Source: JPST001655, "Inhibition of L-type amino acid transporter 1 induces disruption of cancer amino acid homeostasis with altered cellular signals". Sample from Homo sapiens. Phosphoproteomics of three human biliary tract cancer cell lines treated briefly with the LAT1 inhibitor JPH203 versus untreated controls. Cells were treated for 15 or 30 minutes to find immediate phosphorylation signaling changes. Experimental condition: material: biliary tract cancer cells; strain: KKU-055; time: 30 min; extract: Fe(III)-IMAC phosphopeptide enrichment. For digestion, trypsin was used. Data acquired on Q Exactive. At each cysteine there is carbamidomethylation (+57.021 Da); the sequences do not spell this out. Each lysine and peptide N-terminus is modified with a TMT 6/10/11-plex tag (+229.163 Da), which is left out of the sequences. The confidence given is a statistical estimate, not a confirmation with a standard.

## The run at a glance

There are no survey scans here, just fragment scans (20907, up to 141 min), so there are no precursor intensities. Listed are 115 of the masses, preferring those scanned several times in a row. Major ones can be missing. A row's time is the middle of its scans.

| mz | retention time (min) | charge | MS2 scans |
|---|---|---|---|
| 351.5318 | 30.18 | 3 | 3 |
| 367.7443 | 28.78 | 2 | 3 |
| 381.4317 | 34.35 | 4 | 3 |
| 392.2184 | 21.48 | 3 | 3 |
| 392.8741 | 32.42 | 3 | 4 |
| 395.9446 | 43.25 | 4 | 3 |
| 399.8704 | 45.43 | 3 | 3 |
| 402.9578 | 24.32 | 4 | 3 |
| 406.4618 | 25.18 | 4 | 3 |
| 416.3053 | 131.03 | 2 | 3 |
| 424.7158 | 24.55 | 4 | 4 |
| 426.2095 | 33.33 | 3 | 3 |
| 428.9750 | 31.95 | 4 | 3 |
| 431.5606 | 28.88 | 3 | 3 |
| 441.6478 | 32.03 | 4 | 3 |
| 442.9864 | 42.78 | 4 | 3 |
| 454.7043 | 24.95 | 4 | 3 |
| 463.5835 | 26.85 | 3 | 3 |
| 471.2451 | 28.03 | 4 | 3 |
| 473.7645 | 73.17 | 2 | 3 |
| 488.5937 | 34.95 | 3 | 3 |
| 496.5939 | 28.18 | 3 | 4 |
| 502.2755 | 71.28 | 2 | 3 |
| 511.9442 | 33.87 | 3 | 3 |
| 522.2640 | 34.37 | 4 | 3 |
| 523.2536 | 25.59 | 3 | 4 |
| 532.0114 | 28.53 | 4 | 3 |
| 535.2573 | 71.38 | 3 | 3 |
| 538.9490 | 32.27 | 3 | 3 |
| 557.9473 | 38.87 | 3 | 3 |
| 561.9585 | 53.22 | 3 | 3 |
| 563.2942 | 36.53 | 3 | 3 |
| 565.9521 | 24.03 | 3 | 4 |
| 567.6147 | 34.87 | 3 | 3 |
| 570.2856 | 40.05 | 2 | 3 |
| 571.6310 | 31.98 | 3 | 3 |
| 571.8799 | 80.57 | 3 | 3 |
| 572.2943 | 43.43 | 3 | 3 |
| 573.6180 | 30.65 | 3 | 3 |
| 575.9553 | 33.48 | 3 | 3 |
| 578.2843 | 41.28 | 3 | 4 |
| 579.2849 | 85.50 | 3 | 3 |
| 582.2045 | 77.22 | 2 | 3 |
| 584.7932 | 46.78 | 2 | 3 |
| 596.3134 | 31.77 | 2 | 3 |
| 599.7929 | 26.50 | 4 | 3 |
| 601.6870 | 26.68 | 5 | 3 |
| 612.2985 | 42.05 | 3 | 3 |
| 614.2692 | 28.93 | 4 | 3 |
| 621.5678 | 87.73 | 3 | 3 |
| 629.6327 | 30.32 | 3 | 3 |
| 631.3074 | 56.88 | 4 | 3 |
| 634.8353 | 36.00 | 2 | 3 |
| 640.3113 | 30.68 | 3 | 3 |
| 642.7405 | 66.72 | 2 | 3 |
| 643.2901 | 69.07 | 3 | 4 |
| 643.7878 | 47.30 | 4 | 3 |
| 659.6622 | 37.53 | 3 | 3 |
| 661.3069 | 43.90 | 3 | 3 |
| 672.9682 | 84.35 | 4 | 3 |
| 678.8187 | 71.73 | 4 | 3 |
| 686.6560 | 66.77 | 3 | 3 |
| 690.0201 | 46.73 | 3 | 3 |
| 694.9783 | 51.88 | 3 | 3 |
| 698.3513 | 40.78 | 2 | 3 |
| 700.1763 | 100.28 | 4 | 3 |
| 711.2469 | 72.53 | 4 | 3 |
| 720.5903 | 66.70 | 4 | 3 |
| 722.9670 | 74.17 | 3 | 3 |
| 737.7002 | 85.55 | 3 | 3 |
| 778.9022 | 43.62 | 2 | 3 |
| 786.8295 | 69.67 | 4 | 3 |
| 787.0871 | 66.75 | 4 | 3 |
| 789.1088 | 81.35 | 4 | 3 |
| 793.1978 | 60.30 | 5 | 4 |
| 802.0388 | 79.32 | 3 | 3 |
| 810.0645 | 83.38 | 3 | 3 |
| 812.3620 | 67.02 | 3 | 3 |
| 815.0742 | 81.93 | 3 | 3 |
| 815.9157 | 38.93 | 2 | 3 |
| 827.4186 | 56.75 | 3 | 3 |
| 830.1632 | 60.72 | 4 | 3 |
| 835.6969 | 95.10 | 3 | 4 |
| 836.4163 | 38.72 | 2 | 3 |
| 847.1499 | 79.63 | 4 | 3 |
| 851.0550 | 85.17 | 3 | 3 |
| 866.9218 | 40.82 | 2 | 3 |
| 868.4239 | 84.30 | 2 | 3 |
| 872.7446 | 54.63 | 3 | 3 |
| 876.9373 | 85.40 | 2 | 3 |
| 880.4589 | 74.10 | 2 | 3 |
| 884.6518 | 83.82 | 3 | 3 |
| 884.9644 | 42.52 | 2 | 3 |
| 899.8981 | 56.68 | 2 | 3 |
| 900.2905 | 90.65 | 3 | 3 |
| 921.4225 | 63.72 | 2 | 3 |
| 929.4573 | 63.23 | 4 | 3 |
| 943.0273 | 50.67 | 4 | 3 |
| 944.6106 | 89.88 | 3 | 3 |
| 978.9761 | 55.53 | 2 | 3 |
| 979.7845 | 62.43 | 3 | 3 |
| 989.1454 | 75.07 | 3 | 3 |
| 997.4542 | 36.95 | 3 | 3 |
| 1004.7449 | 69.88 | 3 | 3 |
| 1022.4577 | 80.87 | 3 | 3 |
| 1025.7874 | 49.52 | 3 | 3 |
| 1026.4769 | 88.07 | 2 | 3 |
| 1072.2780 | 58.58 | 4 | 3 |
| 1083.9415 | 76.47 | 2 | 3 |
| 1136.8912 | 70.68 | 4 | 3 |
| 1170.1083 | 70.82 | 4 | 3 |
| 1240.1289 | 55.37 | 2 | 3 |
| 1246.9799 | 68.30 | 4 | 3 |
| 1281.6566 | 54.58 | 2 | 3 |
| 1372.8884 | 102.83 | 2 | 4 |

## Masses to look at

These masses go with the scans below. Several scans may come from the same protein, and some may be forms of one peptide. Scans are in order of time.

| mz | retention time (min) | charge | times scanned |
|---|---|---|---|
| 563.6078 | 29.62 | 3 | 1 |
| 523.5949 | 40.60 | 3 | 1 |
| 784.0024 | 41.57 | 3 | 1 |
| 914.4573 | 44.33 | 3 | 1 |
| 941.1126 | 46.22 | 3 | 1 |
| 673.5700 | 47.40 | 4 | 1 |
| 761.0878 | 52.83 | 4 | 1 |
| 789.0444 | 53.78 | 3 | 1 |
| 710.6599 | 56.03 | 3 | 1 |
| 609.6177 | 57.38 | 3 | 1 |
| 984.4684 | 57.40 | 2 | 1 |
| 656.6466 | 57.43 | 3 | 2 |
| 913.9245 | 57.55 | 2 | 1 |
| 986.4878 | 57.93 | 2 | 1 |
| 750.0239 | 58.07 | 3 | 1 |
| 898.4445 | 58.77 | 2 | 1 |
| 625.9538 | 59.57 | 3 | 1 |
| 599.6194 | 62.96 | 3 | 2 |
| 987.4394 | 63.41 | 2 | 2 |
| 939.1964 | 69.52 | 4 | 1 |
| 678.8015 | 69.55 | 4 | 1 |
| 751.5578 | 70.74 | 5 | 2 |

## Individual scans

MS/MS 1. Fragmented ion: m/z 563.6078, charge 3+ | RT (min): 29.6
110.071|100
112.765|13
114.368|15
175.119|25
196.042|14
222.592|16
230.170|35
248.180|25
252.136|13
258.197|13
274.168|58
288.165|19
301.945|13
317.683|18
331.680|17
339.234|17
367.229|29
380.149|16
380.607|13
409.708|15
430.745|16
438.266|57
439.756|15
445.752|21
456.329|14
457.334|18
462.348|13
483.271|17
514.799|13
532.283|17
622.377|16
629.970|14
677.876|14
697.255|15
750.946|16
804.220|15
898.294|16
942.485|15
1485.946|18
Suggested sequence: HAHSSS(ph)LQQAASR 0.65; HAHSS(ph)SLQQAASR 0.30; HAHS(ph)SSLQQAASR 0.05
The doubt is over which residue is modified.
Protein: Supervillin (SVIL, O95425)
Annotated peaks (first sequence): y1+ = 175.119 | y5+ = 532.283 | b1+ = 367.229 | b2+ = 438.266 | b3++ = 288.165 | b4++ = 331.680 | b6-H3PO4++ = 409.708 | a1+ = 339.234 | imm. H = 110.071 | cleaved tag = 230.170

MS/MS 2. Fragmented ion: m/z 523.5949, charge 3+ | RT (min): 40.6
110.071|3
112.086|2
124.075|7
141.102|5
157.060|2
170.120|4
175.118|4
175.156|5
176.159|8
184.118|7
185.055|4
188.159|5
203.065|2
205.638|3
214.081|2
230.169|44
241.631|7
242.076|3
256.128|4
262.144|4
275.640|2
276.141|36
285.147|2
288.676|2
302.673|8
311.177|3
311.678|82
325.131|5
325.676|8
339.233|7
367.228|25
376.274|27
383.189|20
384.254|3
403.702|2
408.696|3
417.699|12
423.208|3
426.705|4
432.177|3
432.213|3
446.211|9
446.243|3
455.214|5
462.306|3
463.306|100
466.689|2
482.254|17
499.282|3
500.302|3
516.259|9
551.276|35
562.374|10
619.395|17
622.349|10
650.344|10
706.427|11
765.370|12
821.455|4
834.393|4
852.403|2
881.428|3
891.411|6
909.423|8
Suggested sequence: HDS(ph)VDSGVSK 0.99
Protein: Vasculin-like protein 1 (GPBP1L1, Q9HC44)
Annotated peaks: y1+ = 376.274 | y2+ = 463.306 | y3+ = 562.374 | y4+ = 619.395 | y5+ = 706.427 | y6+ = 821.455 | b1+ = 367.228 | b1++ = 184.118 | b2+ = 482.254 | b2++ = 241.631 | b3++ = 325.131 | b5++ = 432.177 | b3-H3PO4+ = 551.276 | b3-H3PO4++ = 276.141 | b4-H3PO4+ = 650.344 | b4-H3PO4++ = 325.676 | b5-H3PO4+ = 765.370 | b5-H3PO4++ = 383.189 | b6-H3PO4+ = 852.403 | b6-H3PO4++ = 426.705 | b6-H2O++ = 466.689 | b7-H3PO4+ = 909.423 | b7-H3PO4++ = 455.214 | a1+ = 339.233 | int. DS-H2O = 185.055 | int. DS = 203.065 | imm. H = 110.071 | cleaved tag = 230.169

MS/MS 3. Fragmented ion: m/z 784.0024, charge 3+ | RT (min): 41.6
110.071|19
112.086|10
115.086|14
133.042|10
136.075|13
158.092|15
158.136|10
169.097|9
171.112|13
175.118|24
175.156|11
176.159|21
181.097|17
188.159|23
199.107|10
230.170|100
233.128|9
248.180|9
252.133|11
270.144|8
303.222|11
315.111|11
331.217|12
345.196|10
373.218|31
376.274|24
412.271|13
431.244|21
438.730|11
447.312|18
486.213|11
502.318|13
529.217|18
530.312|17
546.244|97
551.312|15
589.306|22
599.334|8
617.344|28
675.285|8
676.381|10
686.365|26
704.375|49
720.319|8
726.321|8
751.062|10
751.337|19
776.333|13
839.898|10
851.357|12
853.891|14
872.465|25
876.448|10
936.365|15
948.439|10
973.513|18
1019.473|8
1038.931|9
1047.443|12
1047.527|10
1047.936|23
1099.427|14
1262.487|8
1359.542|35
Suggested sequence: THT(ph)GERPYYCTEPGCGR 0.90; T(ph)HTGERPYYCTEPGCGR 0.05
The doubt is over which residue is modified.
Protein: Zinc finger protein 143 (ZNF143, P52747)
Annotated peaks (first sequence): y1+ = 175.118 | y5+ = 546.244 | y6+ = 675.285 | y7+ = 776.333 | y8+ = 936.365 | y9+ = 1099.427 | y10+ = 1262.487 | y11+ = 1359.542 | y14++ = 851.357 | b1+ = 331.217 | y1-NH3+ = 158.092 | y5-NH3+ = 529.217 | b3-H3PO4+ = 551.312 | b12-H3PO4++ = 853.891 | a1+ = 303.222 | precursor-H3PO4+++ = 751.337 | int. PGC = 315.111 | imm. H = 110.071 | imm. R-NH3 = 112.086 | imm. C(cam) = 133.042 | imm. Y = 136.075 | cleaved tag = 230.170

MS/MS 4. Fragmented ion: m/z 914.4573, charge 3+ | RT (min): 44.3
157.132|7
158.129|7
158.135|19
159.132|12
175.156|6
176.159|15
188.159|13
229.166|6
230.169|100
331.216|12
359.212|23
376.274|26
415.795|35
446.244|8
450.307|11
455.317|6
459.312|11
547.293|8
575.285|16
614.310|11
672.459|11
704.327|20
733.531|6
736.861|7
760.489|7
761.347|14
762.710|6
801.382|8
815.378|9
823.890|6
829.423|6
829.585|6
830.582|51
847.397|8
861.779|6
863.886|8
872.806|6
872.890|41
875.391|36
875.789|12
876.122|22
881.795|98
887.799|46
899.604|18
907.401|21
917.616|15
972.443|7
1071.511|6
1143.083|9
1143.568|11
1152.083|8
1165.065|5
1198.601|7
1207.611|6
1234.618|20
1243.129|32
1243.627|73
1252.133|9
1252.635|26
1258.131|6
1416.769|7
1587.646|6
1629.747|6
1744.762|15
Suggested sequence: ESEEGNPVRGSEEDS(ph)PKK 0.99
Protein: 17S U2 SnRNP complex component HTATSF1 (HTATSF1, O43719)
Annotated peaks: y1+ = 376.274 | y2+ = 733.531 | y3+ = 830.582 | y3++ = 415.795 | b1+ = 359.212 | b2+ = 446.244 | b3+ = 575.285 | b4+ = 704.327 | b5+ = 761.347 | b6+ = 875.391 | b7+ = 972.443 | b8+ = 1071.511 | b9++ = 614.310 | b13+ = 1629.747 | b13++ = 815.378 | b14+ = 1744.762 | b14++ = 872.890 | y4-H3PO4+ = 899.604 | y4-H3PO4++ = 450.307 | y9-H3PO4+ = 1416.769 | y17-H3PO4++ = 1143.083 | b14-H2O++ = 863.886 | b15-H3PO4++ = 907.401 | a1+ = 331.216 | a3+ = 547.293 | a6+ = 847.397 | precursor-H3PO4+++ = 881.795 | int. PK = 455.317 | cleaved tag = 230.169

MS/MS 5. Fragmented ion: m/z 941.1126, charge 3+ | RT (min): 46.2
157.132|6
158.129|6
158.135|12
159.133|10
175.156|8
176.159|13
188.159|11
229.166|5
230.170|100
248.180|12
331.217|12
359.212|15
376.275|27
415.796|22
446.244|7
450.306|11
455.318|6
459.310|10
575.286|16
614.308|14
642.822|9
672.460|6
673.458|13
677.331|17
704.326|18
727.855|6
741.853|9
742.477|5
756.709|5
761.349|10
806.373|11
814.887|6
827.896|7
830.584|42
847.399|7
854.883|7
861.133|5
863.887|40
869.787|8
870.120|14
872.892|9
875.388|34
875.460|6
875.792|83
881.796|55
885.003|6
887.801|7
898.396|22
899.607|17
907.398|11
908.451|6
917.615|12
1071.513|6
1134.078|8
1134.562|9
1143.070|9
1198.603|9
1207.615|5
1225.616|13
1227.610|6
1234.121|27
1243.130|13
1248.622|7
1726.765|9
Against scan 4, the neutral mass is about 79.97 Da heavier. The peaks in common include that scan's b4+, b5+, b6+, b8+, b9++, y1+, y3+ and y3++.
Suggested sequence: ESEEGNPVRGS(ph)EEDS(ph)PKK 0.99
Protein: 17S U2 SnRNP complex component HTATSF1 (HTATSF1, O43719)
Annotated peaks: y1+ = 376.275 | y3+ = 830.584 | y3++ = 415.796 | b1+ = 359.212 | b2+ = 446.244 | b3+ = 575.286 | b4+ = 704.326 | b5+ = 761.349 | b6+ = 875.388 | b8+ = 1071.513 | b9+ = 1227.610 | b9++ = 614.308 | b10++ = 642.822 | y4-H3PO4+ = 899.607 | y4-H3PO4++ = 450.306 | b11-H3PO4++ = 677.331 | b12-H3PO4++ = 741.853 | b13-H3PO4++ = 806.373 | b14-H3PO4+ = 1726.765 | b14-H3PO4++ = 863.887 | a1+ = 331.217 | a6+ = 847.399 | precursor-H3PO4+++ = 908.451 | cleaved tag = 230.170

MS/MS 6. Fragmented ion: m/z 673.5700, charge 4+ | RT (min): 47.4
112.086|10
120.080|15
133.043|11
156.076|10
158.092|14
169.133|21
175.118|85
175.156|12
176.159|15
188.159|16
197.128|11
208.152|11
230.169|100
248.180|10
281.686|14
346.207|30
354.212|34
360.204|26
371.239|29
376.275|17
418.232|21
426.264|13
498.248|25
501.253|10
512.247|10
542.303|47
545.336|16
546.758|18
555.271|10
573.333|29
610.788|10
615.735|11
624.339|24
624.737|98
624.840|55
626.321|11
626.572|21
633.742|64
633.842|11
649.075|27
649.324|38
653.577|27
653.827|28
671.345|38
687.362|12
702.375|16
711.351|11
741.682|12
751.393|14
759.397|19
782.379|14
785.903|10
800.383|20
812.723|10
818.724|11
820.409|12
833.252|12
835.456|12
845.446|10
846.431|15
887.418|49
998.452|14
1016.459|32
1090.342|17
Suggested sequence: RGFEGSCS(ph)QKESEEGNPVR 0.98
Protein: 17S U2 SnRNP complex component HTATSF1 (HTATSF1, O43719)
Annotated peaks: y1+ = 175.118 | y3+ = 371.239 | y5+ = 542.303 | y6+ = 671.345 | y7+ = 800.383 | y8+ = 887.418 | y9+ = 1016.459 | y10++ = 687.362 | y11++ = 751.393 | b4++ = 360.204 | b7++ = 512.247 | y1-NH3+ = 158.092 | y3-NH3+ = 354.212 | y7-H2O+ = 782.379 | y9-H2O+ = 998.452 | y12-H3PO4++ = 785.903 | b2-NH3+ = 426.264 | b3-NH3+ = 573.333 | b4-NH3+ = 702.375 | b5-NH3+ = 759.397 | b6-H2O+ = 845.446 | b6-NH3+ = 846.431 | b8-H3PO4++ = 546.758 | b9-H3PO4++ = 610.788 | precursor-H3PO4++++ = 649.075 | int. PV-CO = 169.133 | int. PV = 197.128 | imm. R-NH3 = 112.086 | imm. F = 120.080 | imm. C(cam) = 133.043 | cleaved tag = 230.169 | precursor-H3PO4++++ isotope = 649.324

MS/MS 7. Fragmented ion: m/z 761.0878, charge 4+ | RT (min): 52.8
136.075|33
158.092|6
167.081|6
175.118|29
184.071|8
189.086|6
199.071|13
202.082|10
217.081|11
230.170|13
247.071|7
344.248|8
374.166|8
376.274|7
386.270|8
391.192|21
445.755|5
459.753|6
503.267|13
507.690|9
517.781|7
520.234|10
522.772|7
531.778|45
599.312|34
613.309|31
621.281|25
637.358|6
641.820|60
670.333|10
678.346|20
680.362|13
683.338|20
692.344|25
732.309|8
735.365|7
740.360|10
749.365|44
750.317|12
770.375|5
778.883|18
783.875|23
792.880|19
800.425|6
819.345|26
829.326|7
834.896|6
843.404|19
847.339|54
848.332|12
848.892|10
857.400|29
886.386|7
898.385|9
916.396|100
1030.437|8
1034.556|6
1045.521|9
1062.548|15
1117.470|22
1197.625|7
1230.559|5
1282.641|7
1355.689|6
Suggested sequence: RGPNYTSGYGTNSELSNPS(ph)ETESER 0.99
Protein: RNA-binding protein FXR1 (FXR1, P51114)
Annotated peaks: y1+ = 175.118 | y3+ = 391.192 | y4+ = 520.234 | y5+ = 621.281 | y6+ = 750.317 | y8++ = 507.690 | b1+ = 386.270 | b6++ = 459.753 | b7++ = 503.267 | b8+ = 1062.548 | b8++ = 531.778 | b9++ = 613.309 | b10+ = 1282.641 | b10++ = 641.820 | b11++ = 692.344 | b12++ = 749.365 | b13++ = 792.880 | b14++ = 857.400 | y1-NH3+ = 158.092 | y3-NH3+ = 374.166 | y6-H2O+ = 732.309 | y7-H3PO4+ = 819.345 | y8-H3PO4+ = 916.396 | y9-H3PO4+ = 1030.437 | y10-H3PO4+ = 1117.470 | y11-H3PO4+ = 1230.559 | b4-NH3+ = 637.358 | b5-NH3+ = 800.425 | b8-NH3+ = 1045.521 | b8-H2O++ = 522.772 | b11-H2O++ = 683.338 | b12-H2O++ = 740.360 | b13-H2O++ = 783.875 | b14-NH3++ = 848.892 | a8+ = 1034.556 | int. NS-H2O = 184.071 | int. TS = 189.086 | int. SE-H2O = 199.071 | int. NS = 202.082 | int. SE = 217.081 | imm. Y = 136.075 | cleaved tag = 230.170

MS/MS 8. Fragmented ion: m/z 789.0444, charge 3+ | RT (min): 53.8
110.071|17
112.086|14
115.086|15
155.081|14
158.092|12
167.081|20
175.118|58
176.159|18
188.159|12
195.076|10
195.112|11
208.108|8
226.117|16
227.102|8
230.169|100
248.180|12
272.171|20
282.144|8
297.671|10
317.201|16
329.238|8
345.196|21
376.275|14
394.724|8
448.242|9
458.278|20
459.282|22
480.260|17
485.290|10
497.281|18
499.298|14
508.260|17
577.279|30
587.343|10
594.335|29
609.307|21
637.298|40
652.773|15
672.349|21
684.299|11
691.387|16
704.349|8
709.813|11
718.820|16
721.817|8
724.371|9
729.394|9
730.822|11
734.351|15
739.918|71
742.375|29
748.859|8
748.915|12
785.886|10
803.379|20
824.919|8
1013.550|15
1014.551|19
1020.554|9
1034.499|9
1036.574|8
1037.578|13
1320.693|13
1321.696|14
Suggested sequence: SMEPELENVRSS(ph)PPRGDR 0.55; SMEPELENVRS(ph)SPPRGDR 0.35
The doubt is over which residue is modified.
Protein: Isoform 2 of Ankyrin repeat domain-containing protein 26 (ANKRD26, Q9UPS8-2)
Annotated peaks (first sequence): y1+ = 175.118 | b1+ = 317.201 | b2+ = 448.242 | b3+ = 577.279 | b5+ = 803.379 | y1-NH3+ = 158.092 | b11-H2O++ = 742.375 | b12-H3PO4++ = 785.886 | imm. R-NH3 = 112.086 | cleaved tag = 230.169

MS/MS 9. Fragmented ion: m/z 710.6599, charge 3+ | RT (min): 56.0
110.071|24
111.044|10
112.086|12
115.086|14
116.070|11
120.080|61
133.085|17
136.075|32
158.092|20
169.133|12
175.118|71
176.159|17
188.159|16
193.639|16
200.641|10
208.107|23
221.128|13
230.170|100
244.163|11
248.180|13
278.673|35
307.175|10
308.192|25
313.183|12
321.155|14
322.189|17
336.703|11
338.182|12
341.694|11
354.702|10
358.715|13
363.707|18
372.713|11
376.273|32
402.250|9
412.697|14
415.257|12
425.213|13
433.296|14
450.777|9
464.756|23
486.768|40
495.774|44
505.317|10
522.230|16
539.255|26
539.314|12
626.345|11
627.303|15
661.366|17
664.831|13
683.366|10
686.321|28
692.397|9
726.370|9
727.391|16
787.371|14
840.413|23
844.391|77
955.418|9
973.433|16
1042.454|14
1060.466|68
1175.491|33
Suggested sequence: RTS(ph)STLDSEGTFNSYR 0.80; RTSS(ph)TLDSEGTFNSYR 0.15; RT(ph)SSTLDSEGTFNSYR 0.05
The doubt is over which residue is modified.
Protein: TBC1 domain family member 5 (TBC1D5, Q92609)
Annotated peaks (first sequence): y1+ = 175.118 | y2+ = 338.182 | y3+ = 425.213 | y4+ = 539.255 | y5+ = 686.321 | y6+ = 787.371 | y7+ = 844.391 | y8+ = 973.433 | y9+ = 1060.466 | y10+ = 1175.491 | b1++ = 193.639 | b2++ = 244.163 | y1-NH3+ = 158.092 | y2-NH3+ = 321.155 | y4-NH3+ = 522.230 | y8-H2O+ = 955.418 | y9-H2O+ = 1042.454 | b3-H3PO4++ = 278.673 | b4-H3PO4++ = 322.189 | b5-H3PO4++ = 372.713 | b5-H2O++ = 412.697 | b7-H3PO4++ = 486.768 | imm. R-NH3 = 112.086 | imm. F = 120.080 | imm. Y = 136.075 | cleaved tag = 230.170

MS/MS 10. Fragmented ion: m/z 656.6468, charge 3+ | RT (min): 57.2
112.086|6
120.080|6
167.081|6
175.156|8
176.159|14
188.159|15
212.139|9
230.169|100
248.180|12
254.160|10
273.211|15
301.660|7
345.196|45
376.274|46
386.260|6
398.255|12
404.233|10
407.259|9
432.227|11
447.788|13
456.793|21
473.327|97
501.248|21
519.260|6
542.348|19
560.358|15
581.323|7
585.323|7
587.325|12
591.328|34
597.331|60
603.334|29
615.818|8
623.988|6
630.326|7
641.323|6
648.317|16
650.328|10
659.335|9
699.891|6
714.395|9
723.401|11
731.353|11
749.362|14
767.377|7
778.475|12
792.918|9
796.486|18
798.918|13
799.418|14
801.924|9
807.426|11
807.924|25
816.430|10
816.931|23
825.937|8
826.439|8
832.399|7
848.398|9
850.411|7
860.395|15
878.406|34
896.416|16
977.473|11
Suggested sequence: DSSFT(ph)EVPRS(ph)PK 0.85; DSS(ph)FTEVPRS(ph)PK 0.10
The doubt is over which residue is modified.
Protein: Supervillin (SVIL, O95425)
Annotated peaks (first sequence): y1+ = 376.274 | y2+ = 473.327 | b1+ = 345.196 | b2+ = 432.227 | b3+ = 519.260 | y3-H3PO4+ = 542.348 | y5-H3PO4++ = 398.255 | y6-H3PO4++ = 447.788 | b3-H2O+ = 501.248 | b4-H2O+ = 648.317 | b5-H3PO4+ = 749.362 | b6-H3PO4+ = 878.406 | b7-H3PO4+ = 977.473 | b9-H3PO4++ = 615.818 | a2+ = 404.233 | precursor-H3PO4+++ = 623.988 | imm. R-NH3 = 112.086 | imm. F = 120.080 | cleaved tag = 230.169

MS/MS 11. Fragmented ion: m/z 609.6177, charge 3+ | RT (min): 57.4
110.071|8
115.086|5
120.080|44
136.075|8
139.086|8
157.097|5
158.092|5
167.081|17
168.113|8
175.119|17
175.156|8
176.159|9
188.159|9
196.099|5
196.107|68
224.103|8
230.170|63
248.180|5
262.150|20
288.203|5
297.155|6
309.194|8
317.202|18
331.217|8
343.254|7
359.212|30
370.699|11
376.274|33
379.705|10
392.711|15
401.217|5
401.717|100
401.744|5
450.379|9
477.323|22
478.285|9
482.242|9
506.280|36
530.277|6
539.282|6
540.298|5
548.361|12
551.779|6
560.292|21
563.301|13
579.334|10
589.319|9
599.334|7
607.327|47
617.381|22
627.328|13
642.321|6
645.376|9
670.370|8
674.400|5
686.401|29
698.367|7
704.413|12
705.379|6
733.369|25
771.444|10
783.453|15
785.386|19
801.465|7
Suggested sequence: EFTGS(ph)PPSS(ph)ATK 0.95; EFTGS(ph)PPS(ph)SATK 0.05
The doubt is over which residue is modified.
Protein: TBC1 domain family member 5 (TBC1D5, Q92609)
Annotated peaks (first sequence): y1+ = 376.274 | y2+ = 477.323 | y3+ = 548.361 | b1+ = 359.212 | b2+ = 506.280 | b3+ = 607.327 | y4-H3PO4+ = 617.381 | y4-H3PO4++ = 309.194 | y5-H3PO4+ = 704.413 | y6-H3PO4+ = 801.465 | b3-H2O+ = 589.319 | b5-H3PO4+ = 733.369 | a1+ = 331.217 | a2+ = 478.285 | a3+ = 579.334 | imm. F = 120.080 | cleaved tag = 230.170

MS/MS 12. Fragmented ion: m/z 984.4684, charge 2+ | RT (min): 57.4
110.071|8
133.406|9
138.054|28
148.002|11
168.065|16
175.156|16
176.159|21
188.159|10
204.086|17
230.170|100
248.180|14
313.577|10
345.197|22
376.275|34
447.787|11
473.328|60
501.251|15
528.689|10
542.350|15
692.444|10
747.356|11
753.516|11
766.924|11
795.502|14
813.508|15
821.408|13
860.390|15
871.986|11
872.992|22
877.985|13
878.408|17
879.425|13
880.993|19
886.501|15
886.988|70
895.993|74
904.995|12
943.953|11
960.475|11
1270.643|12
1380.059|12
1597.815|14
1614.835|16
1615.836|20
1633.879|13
Suggested sequence: DSS(ph)FTEVPRS(ph)PK 0.45; DS(ph)SFTEVPRS(ph)PK 0.35; DSSFT(ph)EVPRS(ph)PK 0.20
The doubt is over which residue is modified.
Protein: Supervillin (SVIL, O95425)
Annotated peaks (first sequence): y1+ = 376.275 | y2+ = 473.328 | b1+ = 345.197 | y3-H3PO4+ = 542.350 | y5-H3PO4+ = 795.502 | y6-H3PO4++ = 447.787 | b3-H3PO4+ = 501.251 | b6-H3PO4+ = 878.408 | cleaved tag = 230.170

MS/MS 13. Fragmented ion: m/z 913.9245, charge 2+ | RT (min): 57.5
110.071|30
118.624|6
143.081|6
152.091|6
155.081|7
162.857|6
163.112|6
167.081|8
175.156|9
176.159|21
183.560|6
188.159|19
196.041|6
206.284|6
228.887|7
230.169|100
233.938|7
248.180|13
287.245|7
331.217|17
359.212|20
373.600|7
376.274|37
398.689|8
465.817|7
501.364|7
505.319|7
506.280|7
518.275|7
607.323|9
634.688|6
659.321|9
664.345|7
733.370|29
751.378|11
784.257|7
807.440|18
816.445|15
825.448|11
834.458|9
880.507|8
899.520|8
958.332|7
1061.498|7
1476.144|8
Suggested sequence: EFTGSPPSS(ph)AT(ph)K 0.35; EFTGSPPS(ph)SAT(ph)K 0.30; EFTGSPPS(ph)S(ph)ATK 0.25; EFTGS(ph)PPSSAT(ph)K 0.05
The doubt is over which residue is modified.
Protein: TBC1 domain family member 5 (TBC1D5, Q92609)
Annotated peaks (first sequence): y1+ = 376.274 | b1+ = 359.212 | b2+ = 506.280 | b3+ = 607.323 | b4+ = 664.345 | b5+ = 751.378 | b5-H2O+ = 733.370 | a1+ = 331.217 | cleaved tag = 230.169

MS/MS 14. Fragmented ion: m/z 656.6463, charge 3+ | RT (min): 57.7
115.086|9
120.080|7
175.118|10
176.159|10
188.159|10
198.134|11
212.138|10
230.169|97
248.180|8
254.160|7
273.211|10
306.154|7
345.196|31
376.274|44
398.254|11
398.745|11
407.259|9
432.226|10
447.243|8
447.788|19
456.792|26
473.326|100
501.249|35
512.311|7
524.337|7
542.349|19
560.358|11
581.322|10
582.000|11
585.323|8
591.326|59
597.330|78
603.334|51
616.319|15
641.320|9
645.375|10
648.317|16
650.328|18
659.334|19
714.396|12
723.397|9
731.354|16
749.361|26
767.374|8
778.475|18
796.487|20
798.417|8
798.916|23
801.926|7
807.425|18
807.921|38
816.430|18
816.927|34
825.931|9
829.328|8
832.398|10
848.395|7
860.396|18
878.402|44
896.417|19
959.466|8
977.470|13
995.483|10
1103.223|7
Same precursor as scan 10. A modification may sit on another residue here, which would move the fragments between the two sites. Shared peaks include that scan's b1+, b2+, y1+ and y2+.
Suggested sequence: DSS(ph)FTEVPRS(ph)PK 0.90; DSSFT(ph)EVPRS(ph)PK 0.05
The doubt is over which residue is modified.
Protein: Supervillin (SVIL, O95425)
Annotated peaks (first sequence): y1+ = 376.274 | y2+ = 473.326 | y5++ = 447.243 | b1+ = 345.196 | b2+ = 432.226 | y3-H3PO4+ = 542.349 | y5-H3PO4++ = 398.254 | y6-H3PO4++ = 447.788 | y7-H3PO4++ = 512.311 | b3-H3PO4+ = 501.249 | b4-H3PO4+ = 648.317 | b5-H3PO4+ = 749.361 | b5-H2O+ = 829.328 | b6-H3PO4+ = 878.402 | b7-H3PO4+ = 977.470 | imm. F = 120.080 | cleaved tag = 230.169

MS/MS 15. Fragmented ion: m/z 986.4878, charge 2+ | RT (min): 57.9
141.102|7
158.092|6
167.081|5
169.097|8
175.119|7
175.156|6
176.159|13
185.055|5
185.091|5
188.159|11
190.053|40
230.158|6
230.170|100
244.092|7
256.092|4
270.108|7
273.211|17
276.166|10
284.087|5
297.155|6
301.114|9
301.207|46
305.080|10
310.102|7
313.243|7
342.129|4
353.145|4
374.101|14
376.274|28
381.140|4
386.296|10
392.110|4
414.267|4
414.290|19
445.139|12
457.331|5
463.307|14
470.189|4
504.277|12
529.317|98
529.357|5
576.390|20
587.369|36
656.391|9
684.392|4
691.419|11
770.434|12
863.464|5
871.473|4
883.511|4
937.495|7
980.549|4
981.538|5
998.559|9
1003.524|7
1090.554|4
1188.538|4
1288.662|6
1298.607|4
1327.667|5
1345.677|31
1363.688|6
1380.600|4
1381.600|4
Suggested sequence: AIN(deam)GPTS(ph)ASGDDISK 0.90
Protein: RNA-binding protein FXR1 (FXR1, P51114)
Annotated peaks: y1+ = 376.274 | y2+ = 463.307 | y3+ = 576.390 | y4+ = 691.419 | y6+ = 863.464 | y9+ = 1188.538 | b1+ = 301.207 | b2+ = 414.290 | b3+ = 529.317 | y8-H2O+ = 1003.524 | y9-H3PO4+ = 1090.554 | y11-H3PO4+ = 1288.662 | y12-H3PO4+ = 1345.677 | b12-H3PO4+ = 1298.607 | a1+ = 273.211 | a2+ = 386.296 | precursor-H3PO4++ = 937.495 | int. N(deam)GP = 270.108 | cleaved tag = 230.170

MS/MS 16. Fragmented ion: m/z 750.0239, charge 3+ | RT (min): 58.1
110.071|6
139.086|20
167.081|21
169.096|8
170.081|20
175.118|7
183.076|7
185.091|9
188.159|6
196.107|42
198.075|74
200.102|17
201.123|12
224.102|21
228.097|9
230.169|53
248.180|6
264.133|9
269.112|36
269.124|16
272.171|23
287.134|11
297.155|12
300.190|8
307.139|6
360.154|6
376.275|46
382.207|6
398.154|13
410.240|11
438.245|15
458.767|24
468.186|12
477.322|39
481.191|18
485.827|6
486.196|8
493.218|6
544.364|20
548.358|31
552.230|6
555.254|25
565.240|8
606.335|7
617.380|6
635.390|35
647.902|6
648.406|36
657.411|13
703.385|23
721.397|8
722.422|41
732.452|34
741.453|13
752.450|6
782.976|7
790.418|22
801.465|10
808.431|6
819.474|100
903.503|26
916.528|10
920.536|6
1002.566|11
Suggested sequence: no peptide assigned

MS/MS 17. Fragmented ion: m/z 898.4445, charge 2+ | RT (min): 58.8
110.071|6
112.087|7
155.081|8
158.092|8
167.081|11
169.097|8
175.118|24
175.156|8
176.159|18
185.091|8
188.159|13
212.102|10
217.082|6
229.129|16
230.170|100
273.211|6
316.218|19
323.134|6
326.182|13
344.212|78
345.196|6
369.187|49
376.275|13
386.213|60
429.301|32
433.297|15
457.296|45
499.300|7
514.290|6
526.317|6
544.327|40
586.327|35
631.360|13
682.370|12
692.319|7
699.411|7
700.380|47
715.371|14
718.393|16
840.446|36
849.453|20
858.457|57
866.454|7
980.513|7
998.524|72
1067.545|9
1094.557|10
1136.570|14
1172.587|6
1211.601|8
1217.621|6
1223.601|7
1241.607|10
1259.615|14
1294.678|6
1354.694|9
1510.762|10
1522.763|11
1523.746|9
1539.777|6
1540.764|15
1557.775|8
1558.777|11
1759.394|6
Suggested sequence: NISSS(ph)PSVESLPGGR 0.95
Protein: TBC1 domain family member 5 (TBC1D5, Q92609)
Annotated peaks: y1+ = 175.118 | y4+ = 386.213 | y5+ = 499.300 | y6+ = 586.327 | y7+ = 715.371 | y10+ = 998.524 | b1+ = 344.212 | b2+ = 457.296 | b3+ = 544.327 | b4+ = 631.360 | y1-NH3+ = 158.092 | y4-NH3+ = 369.187 | y10-H2O+ = 980.513 | y11-H3PO4+ = 1067.545 | y13-H3PO4+ = 1241.607 | y14-H3PO4+ = 1354.694 | b3-H2O+ = 526.317 | b5-H3PO4+ = 700.380 | a1+ = 316.218 | a2+ = 429.301 | precursor-H3PO4++ = 849.453 | int. PG = 155.081 | int. PS-H2O = 167.081 | int. PS = 185.091 | int. PGG = 212.102 | int. ES = 217.082 | imm. R-NH3 = 112.087 | cleaved tag = 230.170

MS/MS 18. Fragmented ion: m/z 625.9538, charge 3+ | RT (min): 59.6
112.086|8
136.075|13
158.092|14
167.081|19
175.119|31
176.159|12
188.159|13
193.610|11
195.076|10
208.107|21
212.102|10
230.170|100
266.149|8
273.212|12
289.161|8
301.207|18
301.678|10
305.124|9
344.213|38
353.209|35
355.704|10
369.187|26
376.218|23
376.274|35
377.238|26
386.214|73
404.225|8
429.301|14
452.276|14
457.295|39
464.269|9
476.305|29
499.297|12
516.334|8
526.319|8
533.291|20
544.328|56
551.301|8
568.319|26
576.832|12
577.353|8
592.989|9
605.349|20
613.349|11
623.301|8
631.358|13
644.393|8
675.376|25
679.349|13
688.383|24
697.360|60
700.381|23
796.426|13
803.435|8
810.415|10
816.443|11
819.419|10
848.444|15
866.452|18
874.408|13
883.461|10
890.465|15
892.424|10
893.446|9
Compared with scan 17, this peptide measures about 79.97 Da heavier. Recurring here: that scan's b1+, b2+, b3+, b4+, y1+, y4+ and y5+.
Suggested sequence: NISSS(ph)PSVES(ph)LPGGR 0.98
Protein: TBC1 domain family member 5 (TBC1D5, Q92609)
Annotated peaks: y1+ = 175.119 | y3+ = 289.161 | y4+ = 386.214 | y4++ = 193.610 | y5+ = 499.297 | b1+ = 344.213 | b2+ = 457.295 | b3+ = 544.328 | b4+ = 631.358 | y1-NH3+ = 158.092 | y4-NH3+ = 369.187 | y6-H3PO4+ = 568.319 | y7-H3PO4+ = 697.360 | y8-H3PO4+ = 796.426 | y9-H3PO4+ = 883.461 | b3-H2O+ = 526.319 | b4-H2O+ = 613.349 | b5-H3PO4+ = 700.381 | a2+ = 429.301 | a3+ = 516.334 | int. PGG = 212.102 | imm. R-NH3 = 112.086 | cleaved tag = 230.170

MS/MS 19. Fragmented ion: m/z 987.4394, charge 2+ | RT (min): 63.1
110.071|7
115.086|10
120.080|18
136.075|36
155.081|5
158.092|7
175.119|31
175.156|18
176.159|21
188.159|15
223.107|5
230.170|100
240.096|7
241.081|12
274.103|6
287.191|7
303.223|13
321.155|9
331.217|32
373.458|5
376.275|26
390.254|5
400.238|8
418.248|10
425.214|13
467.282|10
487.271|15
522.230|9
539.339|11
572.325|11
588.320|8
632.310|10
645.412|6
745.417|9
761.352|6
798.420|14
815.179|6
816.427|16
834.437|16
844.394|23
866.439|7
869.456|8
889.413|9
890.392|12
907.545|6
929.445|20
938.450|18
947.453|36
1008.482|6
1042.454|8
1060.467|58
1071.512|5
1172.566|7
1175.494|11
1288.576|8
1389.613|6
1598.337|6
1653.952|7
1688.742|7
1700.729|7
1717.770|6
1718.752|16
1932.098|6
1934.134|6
Suggested sequence: TSS(ph)TLDSEGTFNSYR 0.90; TSST(ph)LDSEGTFNSYR 0.05
The doubt is over which residue is modified.
Protein: TBC1 domain family member 5 (TBC1D5, Q92609)
Annotated peaks (first sequence): y1+ = 175.119 | y3+ = 425.214 | y7+ = 844.394 | y9+ = 1060.467 | y10+ = 1175.494 | b1+ = 331.217 | b2+ = 418.248 | y1-NH3+ = 158.092 | y2-NH3+ = 321.155 | y4-NH3+ = 522.230 | y9-H2O+ = 1042.454 | b2-H2O+ = 400.238 | b3-H3PO4+ = 487.271 | b4-H3PO4+ = 588.320 | b6-H3PO4+ = 816.427 | a1+ = 303.223 | a2+ = 390.254 | precursor-H3PO4++ = 938.450 | int. SEG = 274.103 | imm. F = 120.080 | imm. Y = 136.075 | cleaved tag = 230.170

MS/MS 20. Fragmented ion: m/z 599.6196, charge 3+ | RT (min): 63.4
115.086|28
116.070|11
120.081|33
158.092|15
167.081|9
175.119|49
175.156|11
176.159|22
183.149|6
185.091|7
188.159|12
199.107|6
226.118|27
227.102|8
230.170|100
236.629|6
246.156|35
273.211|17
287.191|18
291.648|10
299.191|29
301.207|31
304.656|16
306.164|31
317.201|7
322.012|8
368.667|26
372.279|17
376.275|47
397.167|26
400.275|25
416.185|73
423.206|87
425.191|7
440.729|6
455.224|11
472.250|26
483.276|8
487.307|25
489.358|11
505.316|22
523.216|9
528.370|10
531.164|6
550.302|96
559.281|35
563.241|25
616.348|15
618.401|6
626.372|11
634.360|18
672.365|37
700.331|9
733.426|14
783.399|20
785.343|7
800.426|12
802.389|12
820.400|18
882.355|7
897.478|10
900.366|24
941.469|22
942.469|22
Suggested sequence: S(ph)PSFGDPQLSPEAR 0.75; SPS(ph)FGDPQLSPEAR 0.25
The doubt is over which residue is modified.
Protein: Supervillin (SVIL, O95425)
Annotated peaks (first sequence): y1+ = 175.119 | y2+ = 246.156 | y4+ = 472.250 | y4++ = 236.629 | y5+ = 559.281 | y6+ = 672.365 | y7+ = 800.426 | y8+ = 897.478 | b1+ = 397.167 | b5+ = 785.343 | b6+ = 900.366 | y1-NH3+ = 158.092 | y4-NH3+ = 455.224 | y7-NH3+ = 783.399 | y8-NH3++ = 440.729 | b3-H3PO4+ = 483.276 | b3-H2O+ = 563.241 | b6-H3PO4+ = 802.389 | b6-H2O+ = 882.355 | imm. F = 120.081 | cleaved tag = 230.170

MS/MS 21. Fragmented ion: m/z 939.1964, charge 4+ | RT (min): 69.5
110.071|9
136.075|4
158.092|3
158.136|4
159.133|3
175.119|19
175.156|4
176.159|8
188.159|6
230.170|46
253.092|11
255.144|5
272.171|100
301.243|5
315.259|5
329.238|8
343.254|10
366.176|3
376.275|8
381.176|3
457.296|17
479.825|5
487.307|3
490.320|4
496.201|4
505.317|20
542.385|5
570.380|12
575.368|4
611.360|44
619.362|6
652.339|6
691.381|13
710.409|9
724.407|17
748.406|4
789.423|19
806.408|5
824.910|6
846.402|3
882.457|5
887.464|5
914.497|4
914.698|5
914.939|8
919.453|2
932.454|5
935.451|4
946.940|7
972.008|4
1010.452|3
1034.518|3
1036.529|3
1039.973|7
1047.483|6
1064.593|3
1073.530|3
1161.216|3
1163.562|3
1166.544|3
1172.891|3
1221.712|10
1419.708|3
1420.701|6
Suggested sequence: LFEES(ph)DDKEDEDADGKEVEDADEK 0.99
Protein: 17S U2 SnRNP complex component HTATSF1 (HTATSF1, O43719)
Annotated peaks: y1+ = 376.275 | y2+ = 505.317 | y4+ = 691.381 | y5+ = 806.408 | y6+ = 935.451 | y7+ = 1034.518 | y8+ = 1163.562 | y10++ = 789.423 | y12++ = 882.457 | b1+ = 343.254 | b2+ = 490.320 | b3+ = 619.362 | b4+ = 748.406 | y2-H2O+ = 487.307 | b6-H3PO4+ = 932.454 | b7-H3PO4+ = 1047.483 | b10-H3PO4++ = 824.910 | b12-H3PO4++ = 946.940 | b14-H3PO4++ = 1039.973 | a1+ = 315.259 | precursor-H3PO4++++ = 914.698 | cleaved tag = 230.170

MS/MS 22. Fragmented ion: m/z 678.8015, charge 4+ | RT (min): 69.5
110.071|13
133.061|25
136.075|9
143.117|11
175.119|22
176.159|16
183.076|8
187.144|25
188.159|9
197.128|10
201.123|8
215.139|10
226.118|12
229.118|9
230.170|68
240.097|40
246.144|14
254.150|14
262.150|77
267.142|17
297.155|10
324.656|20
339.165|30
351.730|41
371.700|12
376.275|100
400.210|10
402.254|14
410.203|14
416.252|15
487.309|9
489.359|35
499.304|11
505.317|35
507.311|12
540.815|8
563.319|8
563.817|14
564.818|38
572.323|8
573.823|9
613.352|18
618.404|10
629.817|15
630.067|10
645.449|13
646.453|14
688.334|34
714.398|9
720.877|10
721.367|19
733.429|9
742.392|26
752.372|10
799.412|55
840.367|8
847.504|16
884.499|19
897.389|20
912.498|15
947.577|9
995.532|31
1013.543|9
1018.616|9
Suggested sequence: KDELS(ph)DWS(ph)LAGEDDRDSR 0.90
Protein: RNA-binding protein FXR1 (FXR1, P51114)
Annotated peaks: y1+ = 175.119 | y2+ = 262.150 | y4++ = 267.142 | y5++ = 324.656 | b2++ = 351.730 | b3++ = 416.252 | b6-H3PO4++ = 564.818 | cleaved tag = 230.170

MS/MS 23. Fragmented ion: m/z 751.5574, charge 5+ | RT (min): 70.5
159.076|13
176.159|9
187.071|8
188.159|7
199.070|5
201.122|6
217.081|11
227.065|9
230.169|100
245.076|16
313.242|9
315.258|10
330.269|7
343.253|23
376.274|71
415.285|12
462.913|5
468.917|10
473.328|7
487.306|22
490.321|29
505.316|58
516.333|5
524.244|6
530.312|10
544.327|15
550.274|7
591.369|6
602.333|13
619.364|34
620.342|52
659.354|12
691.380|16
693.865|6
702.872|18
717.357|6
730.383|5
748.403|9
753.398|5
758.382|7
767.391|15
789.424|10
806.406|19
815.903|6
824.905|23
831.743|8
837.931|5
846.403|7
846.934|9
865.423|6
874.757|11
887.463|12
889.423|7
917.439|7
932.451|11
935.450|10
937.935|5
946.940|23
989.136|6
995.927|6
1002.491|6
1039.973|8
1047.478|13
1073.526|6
The same neutral mass as scan 21, in a different charge state. Shared peaks include scan 21's b3+, b4+, y1+, y2+, y4+, y5+, y6+ and y10++.
Suggested sequence: LFEES(ph)DDKEDEDADGKEVEDADEK 0.99
Protein: 17S U2 SnRNP complex component HTATSF1 (HTATSF1, O43719)
Annotated peaks: y1+ = 376.274 | y2+ = 505.316 | y3+ = 620.342 | y4+ = 691.380 | y5+ = 806.406 | y6+ = 935.450 | y10++ = 789.424 | y11++ = 846.934 | b1+ = 343.253 | b2+ = 490.321 | b3+ = 619.364 | b4+ = 748.403 | b12++ = 995.927 | y2-H2O+ = 487.306 | y3-H2O+ = 602.333 | y6-H2O+ = 917.439 | y11-H2O++ = 837.931 | b6-H3PO4+ = 932.451 | b7-H3PO4+ = 1047.478 | b8-H3PO4++ = 702.872 | b9-H3PO4++ = 767.391 | b10-H3PO4++ = 824.905 | b11-H3PO4++ = 889.423 | b12-H3PO4++ = 946.940 | b14-H3PO4++ = 1039.973 | a1+ = 315.258 | a3+ = 591.369 | int. DA-CO = 159.076 | int. DA = 187.071 | int. ED-CO = 217.081 | int. ED-H2O = 227.065 | int. ED = 245.076 | int. GK = 415.285 | int. DGK = 530.312 | int. GKE = 544.327 | int. DGKE = 659.354 | int. DDKE = 717.357 | cleaved tag = 230.169

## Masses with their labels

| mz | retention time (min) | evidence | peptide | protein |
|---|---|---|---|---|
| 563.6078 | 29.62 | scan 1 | HAHSSS(ph)LQQAASR (site uncertain) | SVIL |
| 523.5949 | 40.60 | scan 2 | HDS(ph)VDSGVSK | GPBP1L1 |
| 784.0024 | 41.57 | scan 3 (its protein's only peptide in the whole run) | THT(ph)GERPYYCTEPGCGR (site uncertain) | ZNF143 (rests on one peptide) |
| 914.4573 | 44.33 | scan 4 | ESEEGNPVRGSEEDS(ph)PKK | HTATSF1 |
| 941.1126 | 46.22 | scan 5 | ESEEGNPVRGS(ph)EEDS(ph)PKK | HTATSF1 |
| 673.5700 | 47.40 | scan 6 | RGFEGSCS(ph)QKESEEGNPVR | HTATSF1 |
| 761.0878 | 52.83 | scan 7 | RGPNYTSGYGTNSELSNPS(ph)ETESER | FXR1 |
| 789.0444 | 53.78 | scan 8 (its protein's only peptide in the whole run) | SMEPELENVRSS(ph)PPRGDR (site uncertain) | ANKRD26 (rests on one peptide) |
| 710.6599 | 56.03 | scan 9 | RTS(ph)STLDSEGTFNSYR (site uncertain) | TBC1D5 |
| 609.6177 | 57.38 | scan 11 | EFTGS(ph)PPSS(ph)ATK (site uncertain) | TBC1D5 |
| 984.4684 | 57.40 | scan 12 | DSS(ph)FTEVPRS(ph)PK (site uncertain) | SVIL |
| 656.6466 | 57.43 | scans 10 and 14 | DSS(ph)FTEVPRS(ph)PK (site uncertain) | SVIL |
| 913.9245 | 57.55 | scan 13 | EFTGSPPSS(ph)AT(ph)K (site uncertain) | TBC1D5 |
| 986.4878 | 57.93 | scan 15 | AIN(deam)GPTS(ph)ASGDDISK | FXR1 |
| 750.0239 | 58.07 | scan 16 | unknown | - |
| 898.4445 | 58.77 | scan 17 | NISSS(ph)PSVESLPGGR | TBC1D5 |
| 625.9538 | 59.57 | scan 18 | NISSS(ph)PSVES(ph)LPGGR | TBC1D5 |
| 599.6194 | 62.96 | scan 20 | S(ph)PSFGDPQLSPEAR (site uncertain) | SVIL |
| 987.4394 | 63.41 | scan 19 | TSS(ph)TLDSEGTFNSYR (site uncertain) | TBC1D5 |
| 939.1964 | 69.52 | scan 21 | LFEES(ph)DDKEDEDADGKEVEDADEK | HTATSF1 |
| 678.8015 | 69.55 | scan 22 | KDELS(ph)DWS(ph)LAGEDDRDSR | FXR1 |
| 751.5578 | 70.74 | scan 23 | LFEES(ph)DDKEDEDADGKEVEDADEK | HTATSF1 |

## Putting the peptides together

- Scans 1, 10, 12, 14 and 20: 3 peptides of Supervillin (SVIL, O95425). These scans cover residues 236-274 of its 2214 residues.
- Scans 4, 5, 6, 21 and 23: 3 peptides of 17S U2 SnRNP complex component HTATSF1 (HTATSF1, O43719). These scans cover residues 474-501 and 672-695 of its 755 residues.
- Scans 7, 15 and 22: 3 peptides of RNA-binding protein FXR1 (FXR1, P51114). These scans cover residues 391-433 and 579-593 of its 621 residues.
- Scans 9, 11, 13, 17, 18 and 19: 4 peptides of TBC1 domain family member 5 (TBC1D5, Q92609). These scans cover residues 41-56 and 535-561 of its 795 residues.